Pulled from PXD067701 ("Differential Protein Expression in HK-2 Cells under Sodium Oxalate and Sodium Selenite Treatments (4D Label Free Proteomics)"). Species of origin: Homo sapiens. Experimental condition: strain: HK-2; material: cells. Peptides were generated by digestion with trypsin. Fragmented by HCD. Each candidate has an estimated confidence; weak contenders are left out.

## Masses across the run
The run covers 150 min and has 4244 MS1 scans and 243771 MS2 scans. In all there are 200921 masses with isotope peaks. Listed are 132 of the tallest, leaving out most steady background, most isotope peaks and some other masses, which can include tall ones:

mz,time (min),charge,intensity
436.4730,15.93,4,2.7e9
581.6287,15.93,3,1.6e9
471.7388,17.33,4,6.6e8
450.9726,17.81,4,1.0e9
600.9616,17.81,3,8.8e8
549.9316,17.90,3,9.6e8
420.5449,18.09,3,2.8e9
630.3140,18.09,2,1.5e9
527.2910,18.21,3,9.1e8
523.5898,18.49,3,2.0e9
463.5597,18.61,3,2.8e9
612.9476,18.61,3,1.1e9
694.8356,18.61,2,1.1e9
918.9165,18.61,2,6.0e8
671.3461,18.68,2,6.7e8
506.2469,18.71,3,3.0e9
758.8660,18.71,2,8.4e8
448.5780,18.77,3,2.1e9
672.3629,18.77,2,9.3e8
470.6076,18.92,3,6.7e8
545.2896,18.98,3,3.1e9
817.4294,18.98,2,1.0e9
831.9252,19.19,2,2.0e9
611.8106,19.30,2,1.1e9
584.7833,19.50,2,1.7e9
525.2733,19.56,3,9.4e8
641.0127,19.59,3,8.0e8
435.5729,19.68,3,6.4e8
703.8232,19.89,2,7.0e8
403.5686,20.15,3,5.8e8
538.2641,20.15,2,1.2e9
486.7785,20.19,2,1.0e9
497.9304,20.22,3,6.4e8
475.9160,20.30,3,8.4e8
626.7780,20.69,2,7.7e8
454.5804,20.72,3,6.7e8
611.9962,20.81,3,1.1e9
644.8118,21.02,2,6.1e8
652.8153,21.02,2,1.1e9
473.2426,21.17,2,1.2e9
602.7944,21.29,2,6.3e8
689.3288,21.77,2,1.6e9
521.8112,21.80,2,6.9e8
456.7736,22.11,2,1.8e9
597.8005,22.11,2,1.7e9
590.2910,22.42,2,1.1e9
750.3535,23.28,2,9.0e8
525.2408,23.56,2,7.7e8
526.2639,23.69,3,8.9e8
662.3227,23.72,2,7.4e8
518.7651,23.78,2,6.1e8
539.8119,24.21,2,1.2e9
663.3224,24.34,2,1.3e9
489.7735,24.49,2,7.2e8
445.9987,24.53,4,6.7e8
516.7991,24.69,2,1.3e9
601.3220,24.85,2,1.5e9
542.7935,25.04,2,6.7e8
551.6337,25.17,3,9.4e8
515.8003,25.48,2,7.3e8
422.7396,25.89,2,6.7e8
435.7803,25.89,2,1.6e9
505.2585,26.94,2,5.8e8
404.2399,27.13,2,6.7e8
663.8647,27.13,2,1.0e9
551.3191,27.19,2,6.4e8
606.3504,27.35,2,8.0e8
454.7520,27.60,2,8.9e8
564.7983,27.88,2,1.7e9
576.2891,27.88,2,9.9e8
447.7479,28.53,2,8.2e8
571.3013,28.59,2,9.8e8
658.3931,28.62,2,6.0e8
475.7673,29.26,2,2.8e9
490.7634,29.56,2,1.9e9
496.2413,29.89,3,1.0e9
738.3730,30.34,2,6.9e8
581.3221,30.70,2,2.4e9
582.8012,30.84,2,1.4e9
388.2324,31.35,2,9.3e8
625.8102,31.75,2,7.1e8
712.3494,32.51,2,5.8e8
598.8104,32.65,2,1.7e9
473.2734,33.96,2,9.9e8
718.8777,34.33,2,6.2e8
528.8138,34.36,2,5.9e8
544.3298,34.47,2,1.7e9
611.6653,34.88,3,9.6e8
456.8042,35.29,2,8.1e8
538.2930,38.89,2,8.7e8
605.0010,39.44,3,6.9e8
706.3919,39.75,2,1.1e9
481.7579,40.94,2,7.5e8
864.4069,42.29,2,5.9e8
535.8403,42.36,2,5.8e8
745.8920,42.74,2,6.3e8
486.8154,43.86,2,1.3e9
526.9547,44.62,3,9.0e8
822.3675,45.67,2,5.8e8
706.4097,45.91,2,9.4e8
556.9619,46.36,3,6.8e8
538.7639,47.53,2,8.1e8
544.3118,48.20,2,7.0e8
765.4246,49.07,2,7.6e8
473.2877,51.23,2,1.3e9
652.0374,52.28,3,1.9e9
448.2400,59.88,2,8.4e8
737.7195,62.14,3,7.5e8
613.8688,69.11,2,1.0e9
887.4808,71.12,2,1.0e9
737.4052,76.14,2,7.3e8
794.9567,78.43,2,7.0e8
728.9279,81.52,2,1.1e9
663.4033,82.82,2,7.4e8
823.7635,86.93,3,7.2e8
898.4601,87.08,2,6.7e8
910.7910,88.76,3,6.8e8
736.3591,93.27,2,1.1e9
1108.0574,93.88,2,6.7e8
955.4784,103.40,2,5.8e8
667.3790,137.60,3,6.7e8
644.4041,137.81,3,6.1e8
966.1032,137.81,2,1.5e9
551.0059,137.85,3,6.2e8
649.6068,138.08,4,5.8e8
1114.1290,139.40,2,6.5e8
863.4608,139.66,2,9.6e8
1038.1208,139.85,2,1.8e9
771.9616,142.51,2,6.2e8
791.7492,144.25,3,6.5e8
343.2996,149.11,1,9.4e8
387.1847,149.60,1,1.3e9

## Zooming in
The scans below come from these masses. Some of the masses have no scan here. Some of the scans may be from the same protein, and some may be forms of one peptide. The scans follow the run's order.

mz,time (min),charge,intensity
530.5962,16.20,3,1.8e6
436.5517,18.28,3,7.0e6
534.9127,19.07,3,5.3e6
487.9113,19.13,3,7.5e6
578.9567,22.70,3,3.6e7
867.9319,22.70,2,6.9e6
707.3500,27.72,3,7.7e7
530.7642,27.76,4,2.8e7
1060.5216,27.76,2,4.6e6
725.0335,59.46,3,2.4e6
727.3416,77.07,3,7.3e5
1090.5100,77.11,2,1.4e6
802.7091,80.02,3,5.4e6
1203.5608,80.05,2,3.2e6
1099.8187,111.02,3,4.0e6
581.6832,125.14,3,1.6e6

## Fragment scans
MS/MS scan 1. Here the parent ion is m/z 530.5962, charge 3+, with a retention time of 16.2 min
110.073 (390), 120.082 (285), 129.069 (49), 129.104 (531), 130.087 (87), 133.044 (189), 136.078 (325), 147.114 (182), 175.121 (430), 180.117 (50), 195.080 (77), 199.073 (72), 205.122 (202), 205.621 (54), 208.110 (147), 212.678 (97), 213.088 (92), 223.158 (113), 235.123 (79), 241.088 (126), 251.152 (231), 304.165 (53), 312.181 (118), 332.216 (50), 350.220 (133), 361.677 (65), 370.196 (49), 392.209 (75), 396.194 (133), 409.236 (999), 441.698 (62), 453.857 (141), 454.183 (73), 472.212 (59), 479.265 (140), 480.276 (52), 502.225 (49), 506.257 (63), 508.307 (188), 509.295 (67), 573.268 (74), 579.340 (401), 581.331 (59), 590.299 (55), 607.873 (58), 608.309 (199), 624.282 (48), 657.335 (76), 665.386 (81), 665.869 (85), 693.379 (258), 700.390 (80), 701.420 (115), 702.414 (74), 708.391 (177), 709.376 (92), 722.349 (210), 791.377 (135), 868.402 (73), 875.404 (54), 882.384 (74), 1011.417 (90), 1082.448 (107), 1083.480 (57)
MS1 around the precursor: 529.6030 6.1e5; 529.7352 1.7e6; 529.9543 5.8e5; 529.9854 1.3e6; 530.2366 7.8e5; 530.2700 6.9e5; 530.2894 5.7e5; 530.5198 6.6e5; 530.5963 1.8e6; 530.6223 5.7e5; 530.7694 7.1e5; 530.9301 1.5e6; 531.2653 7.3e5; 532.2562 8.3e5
Proposed sequence: HLVEENC[Carbamidomethyl]EAVPHR
Reliability: firm
From: Protein arginine N-methyltransferase 7 (PRMT7, Q9NVM4)
Interpreted peaks:
m/z 409.236: y3
m/z 175.121: y1
m/z 579.340: y5
m/z 110.073: imm H
m/z 251.152: b2
m/z 722.349: b6
m/z 205.122: y3^2
m/z 608.309: b5
m/z 133.044: imm C(cam)
m/z 508.307: y4
m/z 708.391: y6
m/z 479.265: b4
m/z 350.220: b3
m/z 312.181: y2
m/z 223.158: a2
m/z 1082.448: b9
m/z 1011.417: b8
m/z 235.123: int PH
m/z 392.209: y3-NH3
m/z 882.384: b7
m/z 868.402: y7
m/z 361.677: b6^2
m/z 441.698: b7^2
m/z 590.299: b5-H2O
m/z 205.621: y3^2 13C
m/z 332.216: b3-H2O

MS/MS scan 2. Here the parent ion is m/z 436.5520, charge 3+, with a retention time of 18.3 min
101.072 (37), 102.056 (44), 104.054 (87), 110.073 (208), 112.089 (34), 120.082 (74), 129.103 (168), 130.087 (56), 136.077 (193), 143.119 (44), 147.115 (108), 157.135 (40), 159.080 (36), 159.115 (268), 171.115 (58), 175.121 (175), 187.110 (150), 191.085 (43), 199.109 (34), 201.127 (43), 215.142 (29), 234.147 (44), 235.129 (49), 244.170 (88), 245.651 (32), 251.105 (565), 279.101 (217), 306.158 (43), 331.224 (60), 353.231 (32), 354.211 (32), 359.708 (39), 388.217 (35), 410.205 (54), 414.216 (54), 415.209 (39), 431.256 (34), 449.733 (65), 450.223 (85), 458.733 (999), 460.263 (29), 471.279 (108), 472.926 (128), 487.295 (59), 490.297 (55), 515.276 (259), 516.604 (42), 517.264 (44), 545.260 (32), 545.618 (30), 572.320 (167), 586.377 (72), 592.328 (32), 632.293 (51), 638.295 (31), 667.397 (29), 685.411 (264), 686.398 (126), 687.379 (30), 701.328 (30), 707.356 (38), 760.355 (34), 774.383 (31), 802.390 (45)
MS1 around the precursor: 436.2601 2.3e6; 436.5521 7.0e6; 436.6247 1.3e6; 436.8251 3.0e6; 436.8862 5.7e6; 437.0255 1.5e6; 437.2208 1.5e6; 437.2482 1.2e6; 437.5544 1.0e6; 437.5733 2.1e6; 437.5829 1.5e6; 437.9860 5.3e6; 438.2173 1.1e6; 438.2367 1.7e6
Proposed sequence: DYIPTEEERR
Reliability: firm
From: OCIA domain-containing protein 1 (OCIAD1, Q9NX40)
Interpreted peaks:
m/z 458.733: y7^2
m/z 251.105: a2
m/z 515.276: y8^2
m/z 279.101: b2
m/z 136.077: imm Y
m/z 175.121: y1
m/z 450.223: y7-NH3^2
m/z 331.224: y2
m/z 171.115: int PT-CO
m/z 410.205: y6^2
m/z 102.056: imm E
m/z 306.158: y7^3
m/z 112.089: imm R-NH3
m/z 199.109: int PT
m/z 701.328: b6-H2O
m/z 460.263: y3

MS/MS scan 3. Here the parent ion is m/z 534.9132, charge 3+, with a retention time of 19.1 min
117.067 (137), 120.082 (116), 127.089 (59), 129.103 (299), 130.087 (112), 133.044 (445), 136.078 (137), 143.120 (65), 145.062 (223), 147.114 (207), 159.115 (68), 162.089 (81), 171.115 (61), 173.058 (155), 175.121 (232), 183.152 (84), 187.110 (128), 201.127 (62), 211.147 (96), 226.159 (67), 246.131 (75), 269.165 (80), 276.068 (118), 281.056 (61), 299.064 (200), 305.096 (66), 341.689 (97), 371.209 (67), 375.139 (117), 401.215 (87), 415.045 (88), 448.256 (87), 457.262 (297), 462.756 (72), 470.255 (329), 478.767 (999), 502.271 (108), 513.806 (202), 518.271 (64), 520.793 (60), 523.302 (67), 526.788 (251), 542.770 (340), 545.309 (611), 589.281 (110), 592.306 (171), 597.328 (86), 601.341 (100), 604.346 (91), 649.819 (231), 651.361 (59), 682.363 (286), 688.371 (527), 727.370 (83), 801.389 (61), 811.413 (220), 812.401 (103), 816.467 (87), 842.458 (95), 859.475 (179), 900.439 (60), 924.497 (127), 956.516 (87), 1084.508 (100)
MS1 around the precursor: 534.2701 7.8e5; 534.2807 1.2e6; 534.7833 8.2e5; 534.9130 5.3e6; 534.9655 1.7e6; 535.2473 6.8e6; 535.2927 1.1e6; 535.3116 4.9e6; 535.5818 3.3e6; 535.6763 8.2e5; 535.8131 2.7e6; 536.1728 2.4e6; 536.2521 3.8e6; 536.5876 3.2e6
Proposed sequence: SGC[Carbamidomethyl]DVC[Carbamidomethyl]LEHPSVSR
Reliability: firm
From: Kanadaptin (SLC4A1AP, Q9BWU0)
Interpreted peaks:
m/z 545.309: y5
m/z 133.044: imm C(cam)
m/z 542.770: y9^2
m/z 682.363: y6
m/z 175.121: y1
m/z 649.819: y11^2
m/z 145.062: b2
m/z 811.413: y7
m/z 592.306: y10^2
m/z 117.067: a2
m/z 924.497: y8
m/z 375.139: int C[Carbamidomethyl]DV
m/z 341.689: y6^2
m/z 448.256: y4
m/z 462.756: y8^2
m/z 305.096: b3

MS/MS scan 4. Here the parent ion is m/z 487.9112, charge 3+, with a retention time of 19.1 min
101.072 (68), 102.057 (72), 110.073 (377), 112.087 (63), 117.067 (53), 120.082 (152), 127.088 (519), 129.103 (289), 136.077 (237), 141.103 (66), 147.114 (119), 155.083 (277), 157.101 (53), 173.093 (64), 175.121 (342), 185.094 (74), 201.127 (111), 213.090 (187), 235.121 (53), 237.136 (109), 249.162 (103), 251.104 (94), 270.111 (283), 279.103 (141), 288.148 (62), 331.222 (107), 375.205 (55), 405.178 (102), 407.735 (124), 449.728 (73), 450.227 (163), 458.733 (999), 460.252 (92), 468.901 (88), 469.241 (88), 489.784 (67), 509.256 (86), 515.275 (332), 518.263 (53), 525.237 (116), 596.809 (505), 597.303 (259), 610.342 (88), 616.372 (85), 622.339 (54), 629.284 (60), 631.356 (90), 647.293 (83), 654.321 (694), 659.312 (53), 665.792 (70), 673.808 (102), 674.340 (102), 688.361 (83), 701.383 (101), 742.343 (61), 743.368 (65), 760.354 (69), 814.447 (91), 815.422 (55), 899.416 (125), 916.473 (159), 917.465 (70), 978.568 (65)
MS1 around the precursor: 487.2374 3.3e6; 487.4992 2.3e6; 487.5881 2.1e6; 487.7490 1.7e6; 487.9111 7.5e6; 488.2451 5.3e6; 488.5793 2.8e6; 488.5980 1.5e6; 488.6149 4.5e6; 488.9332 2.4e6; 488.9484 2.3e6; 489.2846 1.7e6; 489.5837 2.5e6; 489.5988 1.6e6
Compared with scan 2, the neutral mass is about 154.08 Da heavier. The peaks in common include scan 2's y1, y2, y7^2 and y8^2.
Proposed sequence: GPDYIPTEEERR
Reliability: firm
From: OCIA domain-containing protein 1 (OCIAD1, Q9NX40)
Interpreted peaks:
m/z 458.733: y7^2
m/z 654.321: y10^2
m/z 127.088: a2
m/z 596.809: y9^2
m/z 175.121: y1
m/z 515.275: y8^2
m/z 270.111: b3
m/z 155.083: b2
m/z 136.077: imm Y
m/z 213.090: int PD
m/z 331.222: y2
m/z 468.901: y11^3
m/z 185.094: int PD-CO
m/z 449.728: y7-H2O^2
m/z 102.057: imm E
m/z 112.087: imm R-NH3
m/z 742.343: int PTEEER

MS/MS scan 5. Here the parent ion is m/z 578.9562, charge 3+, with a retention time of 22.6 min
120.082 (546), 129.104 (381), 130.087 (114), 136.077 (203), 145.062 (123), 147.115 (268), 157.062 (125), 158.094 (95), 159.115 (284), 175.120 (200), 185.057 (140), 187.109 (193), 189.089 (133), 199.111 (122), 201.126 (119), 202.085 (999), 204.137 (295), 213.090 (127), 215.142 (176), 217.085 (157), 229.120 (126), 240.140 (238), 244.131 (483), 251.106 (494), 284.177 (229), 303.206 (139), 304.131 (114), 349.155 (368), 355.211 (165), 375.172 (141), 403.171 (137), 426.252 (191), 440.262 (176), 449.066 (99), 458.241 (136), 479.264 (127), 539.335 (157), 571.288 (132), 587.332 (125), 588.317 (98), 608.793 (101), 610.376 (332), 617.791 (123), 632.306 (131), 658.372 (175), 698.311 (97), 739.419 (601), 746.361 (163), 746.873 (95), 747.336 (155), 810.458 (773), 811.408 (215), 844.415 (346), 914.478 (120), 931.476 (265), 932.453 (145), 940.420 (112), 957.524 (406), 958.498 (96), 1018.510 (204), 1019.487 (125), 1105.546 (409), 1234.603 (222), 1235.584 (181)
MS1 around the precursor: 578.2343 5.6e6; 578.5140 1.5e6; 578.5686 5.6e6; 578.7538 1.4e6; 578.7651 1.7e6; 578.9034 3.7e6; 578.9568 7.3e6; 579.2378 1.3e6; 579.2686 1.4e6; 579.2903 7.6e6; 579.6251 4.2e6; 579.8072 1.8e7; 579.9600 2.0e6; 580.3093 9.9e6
Proposed sequence: SGVASVESSSGEAFHVGK
Reliability: firm
From: Alpha-2-HS-glycoprotein (AHSG, P12763, Bos taurus), a common contaminant
Interpreted peaks:
m/z 120.082: imm F
m/z 244.131: b3
m/z 1105.546: y11
m/z 129.104: y1-H2O
m/z 844.415: y8
m/z 204.137: y2
m/z 147.115: y1
m/z 931.476: y9
m/z 1234.603: y12
m/z 1018.510: y10
m/z 187.109: y2-NH3
m/z 440.262: y4
m/z 658.372: y6
m/z 746.361: y15^2
m/z 303.206: y3
m/z 587.332: y5
m/z 145.062: b2
m/z 617.791: y12^2
m/z 130.087: y1-NH3
m/z 608.793: y12-H2O^2

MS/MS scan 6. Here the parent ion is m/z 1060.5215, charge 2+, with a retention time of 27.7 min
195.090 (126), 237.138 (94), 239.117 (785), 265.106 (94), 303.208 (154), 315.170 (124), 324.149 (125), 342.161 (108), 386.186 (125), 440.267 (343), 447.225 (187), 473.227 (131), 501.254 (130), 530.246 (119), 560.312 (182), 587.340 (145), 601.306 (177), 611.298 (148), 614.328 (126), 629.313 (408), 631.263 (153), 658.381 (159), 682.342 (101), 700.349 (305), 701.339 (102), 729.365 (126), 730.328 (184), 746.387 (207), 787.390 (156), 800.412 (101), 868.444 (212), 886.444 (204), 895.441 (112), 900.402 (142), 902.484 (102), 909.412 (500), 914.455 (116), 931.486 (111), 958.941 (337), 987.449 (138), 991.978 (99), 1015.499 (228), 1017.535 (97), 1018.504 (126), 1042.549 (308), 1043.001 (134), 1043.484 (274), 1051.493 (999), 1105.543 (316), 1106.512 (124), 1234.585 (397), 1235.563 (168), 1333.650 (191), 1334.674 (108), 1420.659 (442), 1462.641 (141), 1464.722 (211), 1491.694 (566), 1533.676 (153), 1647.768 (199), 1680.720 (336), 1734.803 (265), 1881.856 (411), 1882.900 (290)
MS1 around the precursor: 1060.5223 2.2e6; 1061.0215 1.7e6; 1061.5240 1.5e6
Against scan 5, this peptide measures about 385.18 Da heavier. Shared peaks include that scan's y3, y4, y5, y6, y9, y10, y11 and y12. Shifted by that mass: that scan's b2 to 530.246 (b5 here), b3 to 629.313 (b6 here).
Proposed sequence: HTFSGVASVESSSGEAFHVGK
Reliability: firm
From: Alpha-2-HS-glycoprotein (AHSG, P12763, Bos taurus), a common contaminant
Interpreted peaks:
m/z 1051.493: parent-H2O^2
m/z 239.117: b2
m/z 1491.694: y15
m/z 909.412: b18^2
m/z 1420.659: y14
m/z 629.313: b6
m/z 1234.585: y12
m/z 440.267: y4
m/z 958.941: b19^2
m/z 1680.720: b17
m/z 1105.543: y11
m/z 700.349: b7
m/z 1734.803: y18
m/z 1015.499: b10
m/z 868.444: b9-H2O
m/z 886.444: b9
m/z 1647.768: y17
m/z 1333.650: y13
m/z 658.381: y6
m/z 787.390: y16-NH3^2
m/z 303.208: y3
m/z 1533.676: b16
m/z 611.298: b6-H2O
m/z 587.340: y5
m/z 900.402: b18-H2O^2
m/z 1462.641: b15
m/z 987.449: b20^2
m/z 473.227: b4
m/z 1018.504: y10
m/z 386.186: b3
m/z 315.170: int SGVA
m/z 530.246: b5
m/z 914.455: y9-NH3
m/z 931.486: y9
m/z 682.342: b7-H2O
m/z 991.978: y20^2
m/z 237.138: int HV

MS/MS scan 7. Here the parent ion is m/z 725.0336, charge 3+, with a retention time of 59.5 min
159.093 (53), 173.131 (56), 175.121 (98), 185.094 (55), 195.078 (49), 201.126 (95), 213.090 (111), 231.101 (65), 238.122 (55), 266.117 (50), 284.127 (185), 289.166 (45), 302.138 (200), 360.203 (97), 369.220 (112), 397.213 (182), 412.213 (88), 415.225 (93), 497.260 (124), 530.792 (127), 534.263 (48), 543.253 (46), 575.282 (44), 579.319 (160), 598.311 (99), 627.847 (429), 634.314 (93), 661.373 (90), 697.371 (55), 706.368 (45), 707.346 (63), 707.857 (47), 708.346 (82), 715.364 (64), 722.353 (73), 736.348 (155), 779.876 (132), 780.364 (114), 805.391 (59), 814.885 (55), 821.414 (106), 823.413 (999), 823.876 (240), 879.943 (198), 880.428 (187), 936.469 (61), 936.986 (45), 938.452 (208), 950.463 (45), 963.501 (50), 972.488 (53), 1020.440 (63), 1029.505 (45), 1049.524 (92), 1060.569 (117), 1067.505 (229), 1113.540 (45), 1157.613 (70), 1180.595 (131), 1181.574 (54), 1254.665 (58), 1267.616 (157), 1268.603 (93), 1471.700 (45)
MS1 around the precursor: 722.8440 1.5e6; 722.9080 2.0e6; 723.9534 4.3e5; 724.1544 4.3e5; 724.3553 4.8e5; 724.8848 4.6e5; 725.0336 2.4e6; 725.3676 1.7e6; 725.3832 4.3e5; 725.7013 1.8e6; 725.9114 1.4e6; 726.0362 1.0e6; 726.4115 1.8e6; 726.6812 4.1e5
Proposed sequence: ETALLSSGFSLEDPQTHANR
Reliability: firm
From: Heat shock protein HSP 90-alpha (HSP90AA1, P07900)
Interpreted peaks:
m/z 823.413: y7
m/z 1067.505: y9
m/z 938.452: y8
m/z 302.138: b3
m/z 879.943: y16^2
m/z 284.127: b3-H2O
m/z 397.213: b4-H2O
m/z 1267.616: y11
m/z 736.348: y13^2
m/z 779.876: y14^2
m/z 1180.595: y10
m/z 497.260: y4
m/z 213.090: b2-H2O
m/z 598.311: y5
m/z 175.121: y1
m/z 360.203: y3
m/z 201.126: int LS
m/z 415.225: b4
m/z 634.314: y11^2
m/z 412.213: y7^2
m/z 708.346: y6-H2O
m/z 231.101: b2
m/z 936.469: y17^2
m/z 805.391: y7-H2O
m/z 173.131: int LS-CO
m/z 814.885: y15-NH3^2
m/z 534.263: y9^2
m/z 707.857: y12^2
m/z 289.166: y2
m/z 1471.700: y13

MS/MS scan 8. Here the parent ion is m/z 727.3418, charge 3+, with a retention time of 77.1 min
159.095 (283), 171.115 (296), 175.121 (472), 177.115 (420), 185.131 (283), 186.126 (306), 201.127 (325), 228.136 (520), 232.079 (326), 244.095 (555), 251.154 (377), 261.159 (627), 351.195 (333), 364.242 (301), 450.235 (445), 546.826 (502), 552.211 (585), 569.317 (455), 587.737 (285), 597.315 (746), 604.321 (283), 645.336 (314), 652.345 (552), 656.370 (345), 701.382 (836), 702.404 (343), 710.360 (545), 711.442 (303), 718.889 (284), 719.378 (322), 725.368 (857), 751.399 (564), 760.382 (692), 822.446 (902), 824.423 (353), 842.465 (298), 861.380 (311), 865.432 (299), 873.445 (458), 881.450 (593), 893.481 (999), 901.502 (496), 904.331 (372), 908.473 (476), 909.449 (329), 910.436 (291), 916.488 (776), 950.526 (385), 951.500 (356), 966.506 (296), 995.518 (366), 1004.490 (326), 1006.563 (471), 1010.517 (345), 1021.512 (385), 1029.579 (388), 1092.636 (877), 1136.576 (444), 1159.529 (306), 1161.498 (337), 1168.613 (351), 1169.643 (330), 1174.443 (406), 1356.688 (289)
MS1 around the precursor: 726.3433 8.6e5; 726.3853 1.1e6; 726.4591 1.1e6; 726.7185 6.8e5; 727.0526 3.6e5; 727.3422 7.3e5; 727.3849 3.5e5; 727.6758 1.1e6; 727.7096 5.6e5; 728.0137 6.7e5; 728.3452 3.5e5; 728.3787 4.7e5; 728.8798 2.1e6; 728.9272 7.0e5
Proposed sequence: AC[Carbamidomethyl]DDPDTEQAALAAVDYINK
Reliability: good
From: Alpha-2-HS-glycoprotein (AHSG, P12763, Bos taurus), a common contaminant
Interpreted peaks:
m/z 893.481: y8
m/z 822.446: y7
m/z 261.159: y2
m/z 751.399: y6
m/z 652.345: y5
m/z 1006.563: y9
m/z 1174.443: b11
m/z 232.079: b2

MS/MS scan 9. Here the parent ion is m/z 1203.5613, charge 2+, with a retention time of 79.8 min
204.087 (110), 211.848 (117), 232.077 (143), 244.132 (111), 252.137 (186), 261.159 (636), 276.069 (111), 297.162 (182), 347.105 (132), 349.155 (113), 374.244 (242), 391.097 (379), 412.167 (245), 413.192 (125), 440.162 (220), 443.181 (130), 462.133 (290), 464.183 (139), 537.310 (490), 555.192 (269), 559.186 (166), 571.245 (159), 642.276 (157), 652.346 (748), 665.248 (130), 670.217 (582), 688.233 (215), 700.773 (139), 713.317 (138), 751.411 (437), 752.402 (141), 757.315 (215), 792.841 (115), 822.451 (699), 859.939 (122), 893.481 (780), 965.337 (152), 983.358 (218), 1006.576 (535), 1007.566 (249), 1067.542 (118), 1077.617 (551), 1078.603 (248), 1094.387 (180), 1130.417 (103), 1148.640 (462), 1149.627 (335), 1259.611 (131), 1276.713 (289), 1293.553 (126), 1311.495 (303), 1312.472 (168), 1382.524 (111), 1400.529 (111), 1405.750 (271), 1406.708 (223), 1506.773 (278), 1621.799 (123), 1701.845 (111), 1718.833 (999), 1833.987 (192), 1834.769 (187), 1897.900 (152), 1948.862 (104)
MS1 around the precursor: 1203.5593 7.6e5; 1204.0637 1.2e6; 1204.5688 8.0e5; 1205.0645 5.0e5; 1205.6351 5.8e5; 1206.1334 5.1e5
Against scan 8, this peptide measures about 226.10 Da heavier. Recurring here: scan 8's y2, y5, y6, y7, y8 and y9. Shifted by that mass: scan 8's b11 to 1400.529 (b13 here).
Proposed sequence: EPAC[Carbamidomethyl]DDPDTEQAALAAVDYINK
Reliability: firm
From: Alpha-2-HS-glycoprotein (AHSG, P12763, Bos taurus), a common contaminant
Interpreted peaks:
m/z 1718.833: y16
m/z 893.481: y8
m/z 652.346: y5
m/z 822.451: y7
m/z 261.159: y2
m/z 670.217: b6-H2O
m/z 1077.617: y10
m/z 1006.576: y9
m/z 537.310: y4
m/z 1148.640: y11
m/z 751.411: y6
m/z 391.097: int C[Carbamidomethyl]DD
m/z 1311.495: b12-H2O
m/z 462.133: int AC[Carbamidomethyl]DD
m/z 1276.713: y12
m/z 1506.773: y14
m/z 1405.750: y13
m/z 555.192: b5-H2O
m/z 374.244: y3
m/z 440.162: b4-H2O
m/z 983.358: b9-H2O
m/z 688.233: b6
m/z 1312.472: b12-NH3
m/z 559.186: int PAC[Carbamidomethyl]DD
m/z 571.245: int PDTEQ
m/z 642.276: int PDTEQA
m/z 232.077: int AC[Carbamidomethyl]
m/z 347.105: int AC[Carbamidomethyl]D
m/z 443.181: int PDTE
m/z 1621.799: y15
m/z 859.939: y16^2
m/z 1382.524: b13-H2O
m/z 1701.845: y16-NH3
m/z 276.069: int C[Carbamidomethyl]D
m/z 1400.529: b13
m/z 244.132: y2-NH3
m/z 1130.417: b10

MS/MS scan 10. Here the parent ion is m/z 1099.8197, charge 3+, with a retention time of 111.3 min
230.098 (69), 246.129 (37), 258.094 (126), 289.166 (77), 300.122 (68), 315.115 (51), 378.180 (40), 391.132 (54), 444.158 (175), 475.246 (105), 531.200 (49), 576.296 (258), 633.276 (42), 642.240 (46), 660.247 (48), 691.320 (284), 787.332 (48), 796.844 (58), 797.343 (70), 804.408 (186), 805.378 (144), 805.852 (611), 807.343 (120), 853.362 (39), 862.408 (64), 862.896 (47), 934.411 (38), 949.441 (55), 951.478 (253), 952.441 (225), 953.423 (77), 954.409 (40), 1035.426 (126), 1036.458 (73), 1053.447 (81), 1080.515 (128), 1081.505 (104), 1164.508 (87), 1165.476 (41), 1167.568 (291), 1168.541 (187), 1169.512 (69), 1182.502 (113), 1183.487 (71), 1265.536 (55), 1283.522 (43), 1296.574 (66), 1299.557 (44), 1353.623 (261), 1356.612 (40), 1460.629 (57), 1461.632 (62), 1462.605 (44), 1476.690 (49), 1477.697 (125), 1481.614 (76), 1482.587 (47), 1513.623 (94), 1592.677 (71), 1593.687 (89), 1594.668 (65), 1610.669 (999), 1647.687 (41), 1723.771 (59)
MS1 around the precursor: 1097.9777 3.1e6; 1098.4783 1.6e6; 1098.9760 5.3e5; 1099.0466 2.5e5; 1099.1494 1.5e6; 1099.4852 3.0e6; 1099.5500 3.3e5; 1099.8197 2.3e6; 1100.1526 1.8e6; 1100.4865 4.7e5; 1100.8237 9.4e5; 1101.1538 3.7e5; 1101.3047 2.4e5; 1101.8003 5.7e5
Proposed sequence: unidentified

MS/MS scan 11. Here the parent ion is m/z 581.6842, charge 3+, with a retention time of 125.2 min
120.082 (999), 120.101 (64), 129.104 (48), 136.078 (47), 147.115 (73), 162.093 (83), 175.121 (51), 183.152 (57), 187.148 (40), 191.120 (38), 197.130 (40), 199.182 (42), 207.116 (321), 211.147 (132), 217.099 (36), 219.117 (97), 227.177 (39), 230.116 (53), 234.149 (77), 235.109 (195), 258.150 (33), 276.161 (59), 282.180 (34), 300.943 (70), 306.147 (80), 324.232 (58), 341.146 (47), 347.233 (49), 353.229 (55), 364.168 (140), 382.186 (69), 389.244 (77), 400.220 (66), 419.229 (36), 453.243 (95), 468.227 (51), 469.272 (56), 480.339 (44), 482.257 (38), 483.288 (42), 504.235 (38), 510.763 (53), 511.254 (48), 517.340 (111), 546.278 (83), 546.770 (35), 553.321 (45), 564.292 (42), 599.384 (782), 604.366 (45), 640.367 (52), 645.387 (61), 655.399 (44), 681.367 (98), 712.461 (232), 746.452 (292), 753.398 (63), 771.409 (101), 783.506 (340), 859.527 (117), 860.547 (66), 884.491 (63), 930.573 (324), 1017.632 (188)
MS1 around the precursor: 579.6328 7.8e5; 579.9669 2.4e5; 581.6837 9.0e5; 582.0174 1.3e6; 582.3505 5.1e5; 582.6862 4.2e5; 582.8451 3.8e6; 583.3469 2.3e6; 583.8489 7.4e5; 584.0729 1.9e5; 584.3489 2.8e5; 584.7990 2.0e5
Proposed sequence: VPLAATSMLITQGLISK
Reliability: firm
From: OCIA domain-containing protein 1 (OCIAD1, Q9NX40)
Interpreted peaks:
m/z 746.452: y7
m/z 859.527: y8
m/z 517.340: y5
m/z 771.409: b8
m/z 234.149: y2
m/z 147.115: y1
m/z 753.398: b8-H2O
m/z 884.491: b9
m/z 645.387: y6
m/z 640.367: b7
m/z 347.233: y3
m/z 129.104: y1-H2O
m/z 197.130: b2

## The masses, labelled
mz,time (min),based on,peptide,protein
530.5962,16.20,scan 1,HLVEENC[Carbamidomethyl]EAVPHR,PRMT7
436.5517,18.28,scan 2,DYIPTEEERR,OCIAD1
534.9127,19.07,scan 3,SGC[Carbamidomethyl]DVC[Carbamidomethyl]LEHPSVSR,SLC4A1AP
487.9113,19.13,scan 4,GPDYIPTEEERR,OCIAD1
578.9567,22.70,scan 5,SGVASVESSSGEAFHVGK,"AHSG of Bos taurus, a contaminant"
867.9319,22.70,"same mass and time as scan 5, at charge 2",SGVASVESSSGEAFHVGK,"AHSG of Bos taurus, a contaminant"
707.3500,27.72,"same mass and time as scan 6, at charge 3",HTFSGVASVESSSGEAFHVGK,"AHSG of Bos taurus, a contaminant"
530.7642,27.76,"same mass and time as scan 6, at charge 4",HTFSGVASVESSSGEAFHVGK,"AHSG of Bos taurus, a contaminant"
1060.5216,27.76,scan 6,HTFSGVASVESSSGEAFHVGK,"AHSG of Bos taurus, a contaminant"
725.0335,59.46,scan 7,ETALLSSGFSLEDPQTHANR,HSP90AA1
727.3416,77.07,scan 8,AC[Carbamidomethyl]DDPDTEQAALAAVDYINK,"AHSG of Bos taurus, a contaminant"
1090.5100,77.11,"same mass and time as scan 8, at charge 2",AC[Carbamidomethyl]DDPDTEQAALAAVDYINK,"AHSG of Bos taurus, a contaminant"
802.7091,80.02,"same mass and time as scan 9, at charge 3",EPAC[Carbamidomethyl]DDPDTEQAALAAVDYINK,"AHSG of Bos taurus, a contaminant"
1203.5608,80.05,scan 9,EPAC[Carbamidomethyl]DDPDTEQAALAAVDYINK,"AHSG of Bos taurus, a contaminant"
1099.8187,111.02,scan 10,no label,-
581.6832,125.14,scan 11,VPLAATSMLITQGLISK,OCIAD1

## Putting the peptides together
- Scans 2, 4 and 11: 3 peptides of OCIA domain-containing protein 1 (OCIAD1, Q9NX40). These scans cover residues 22-33 and 48-64 of its 245 residues.
- Scans 5, 6, 8 and 9: 4 peptides of Alpha-2-HS-glycoprotein (AHSG, P12763, Bos taurus), a common contaminant. These scans cover residues 29-50 and 313-333 of its 359 residues.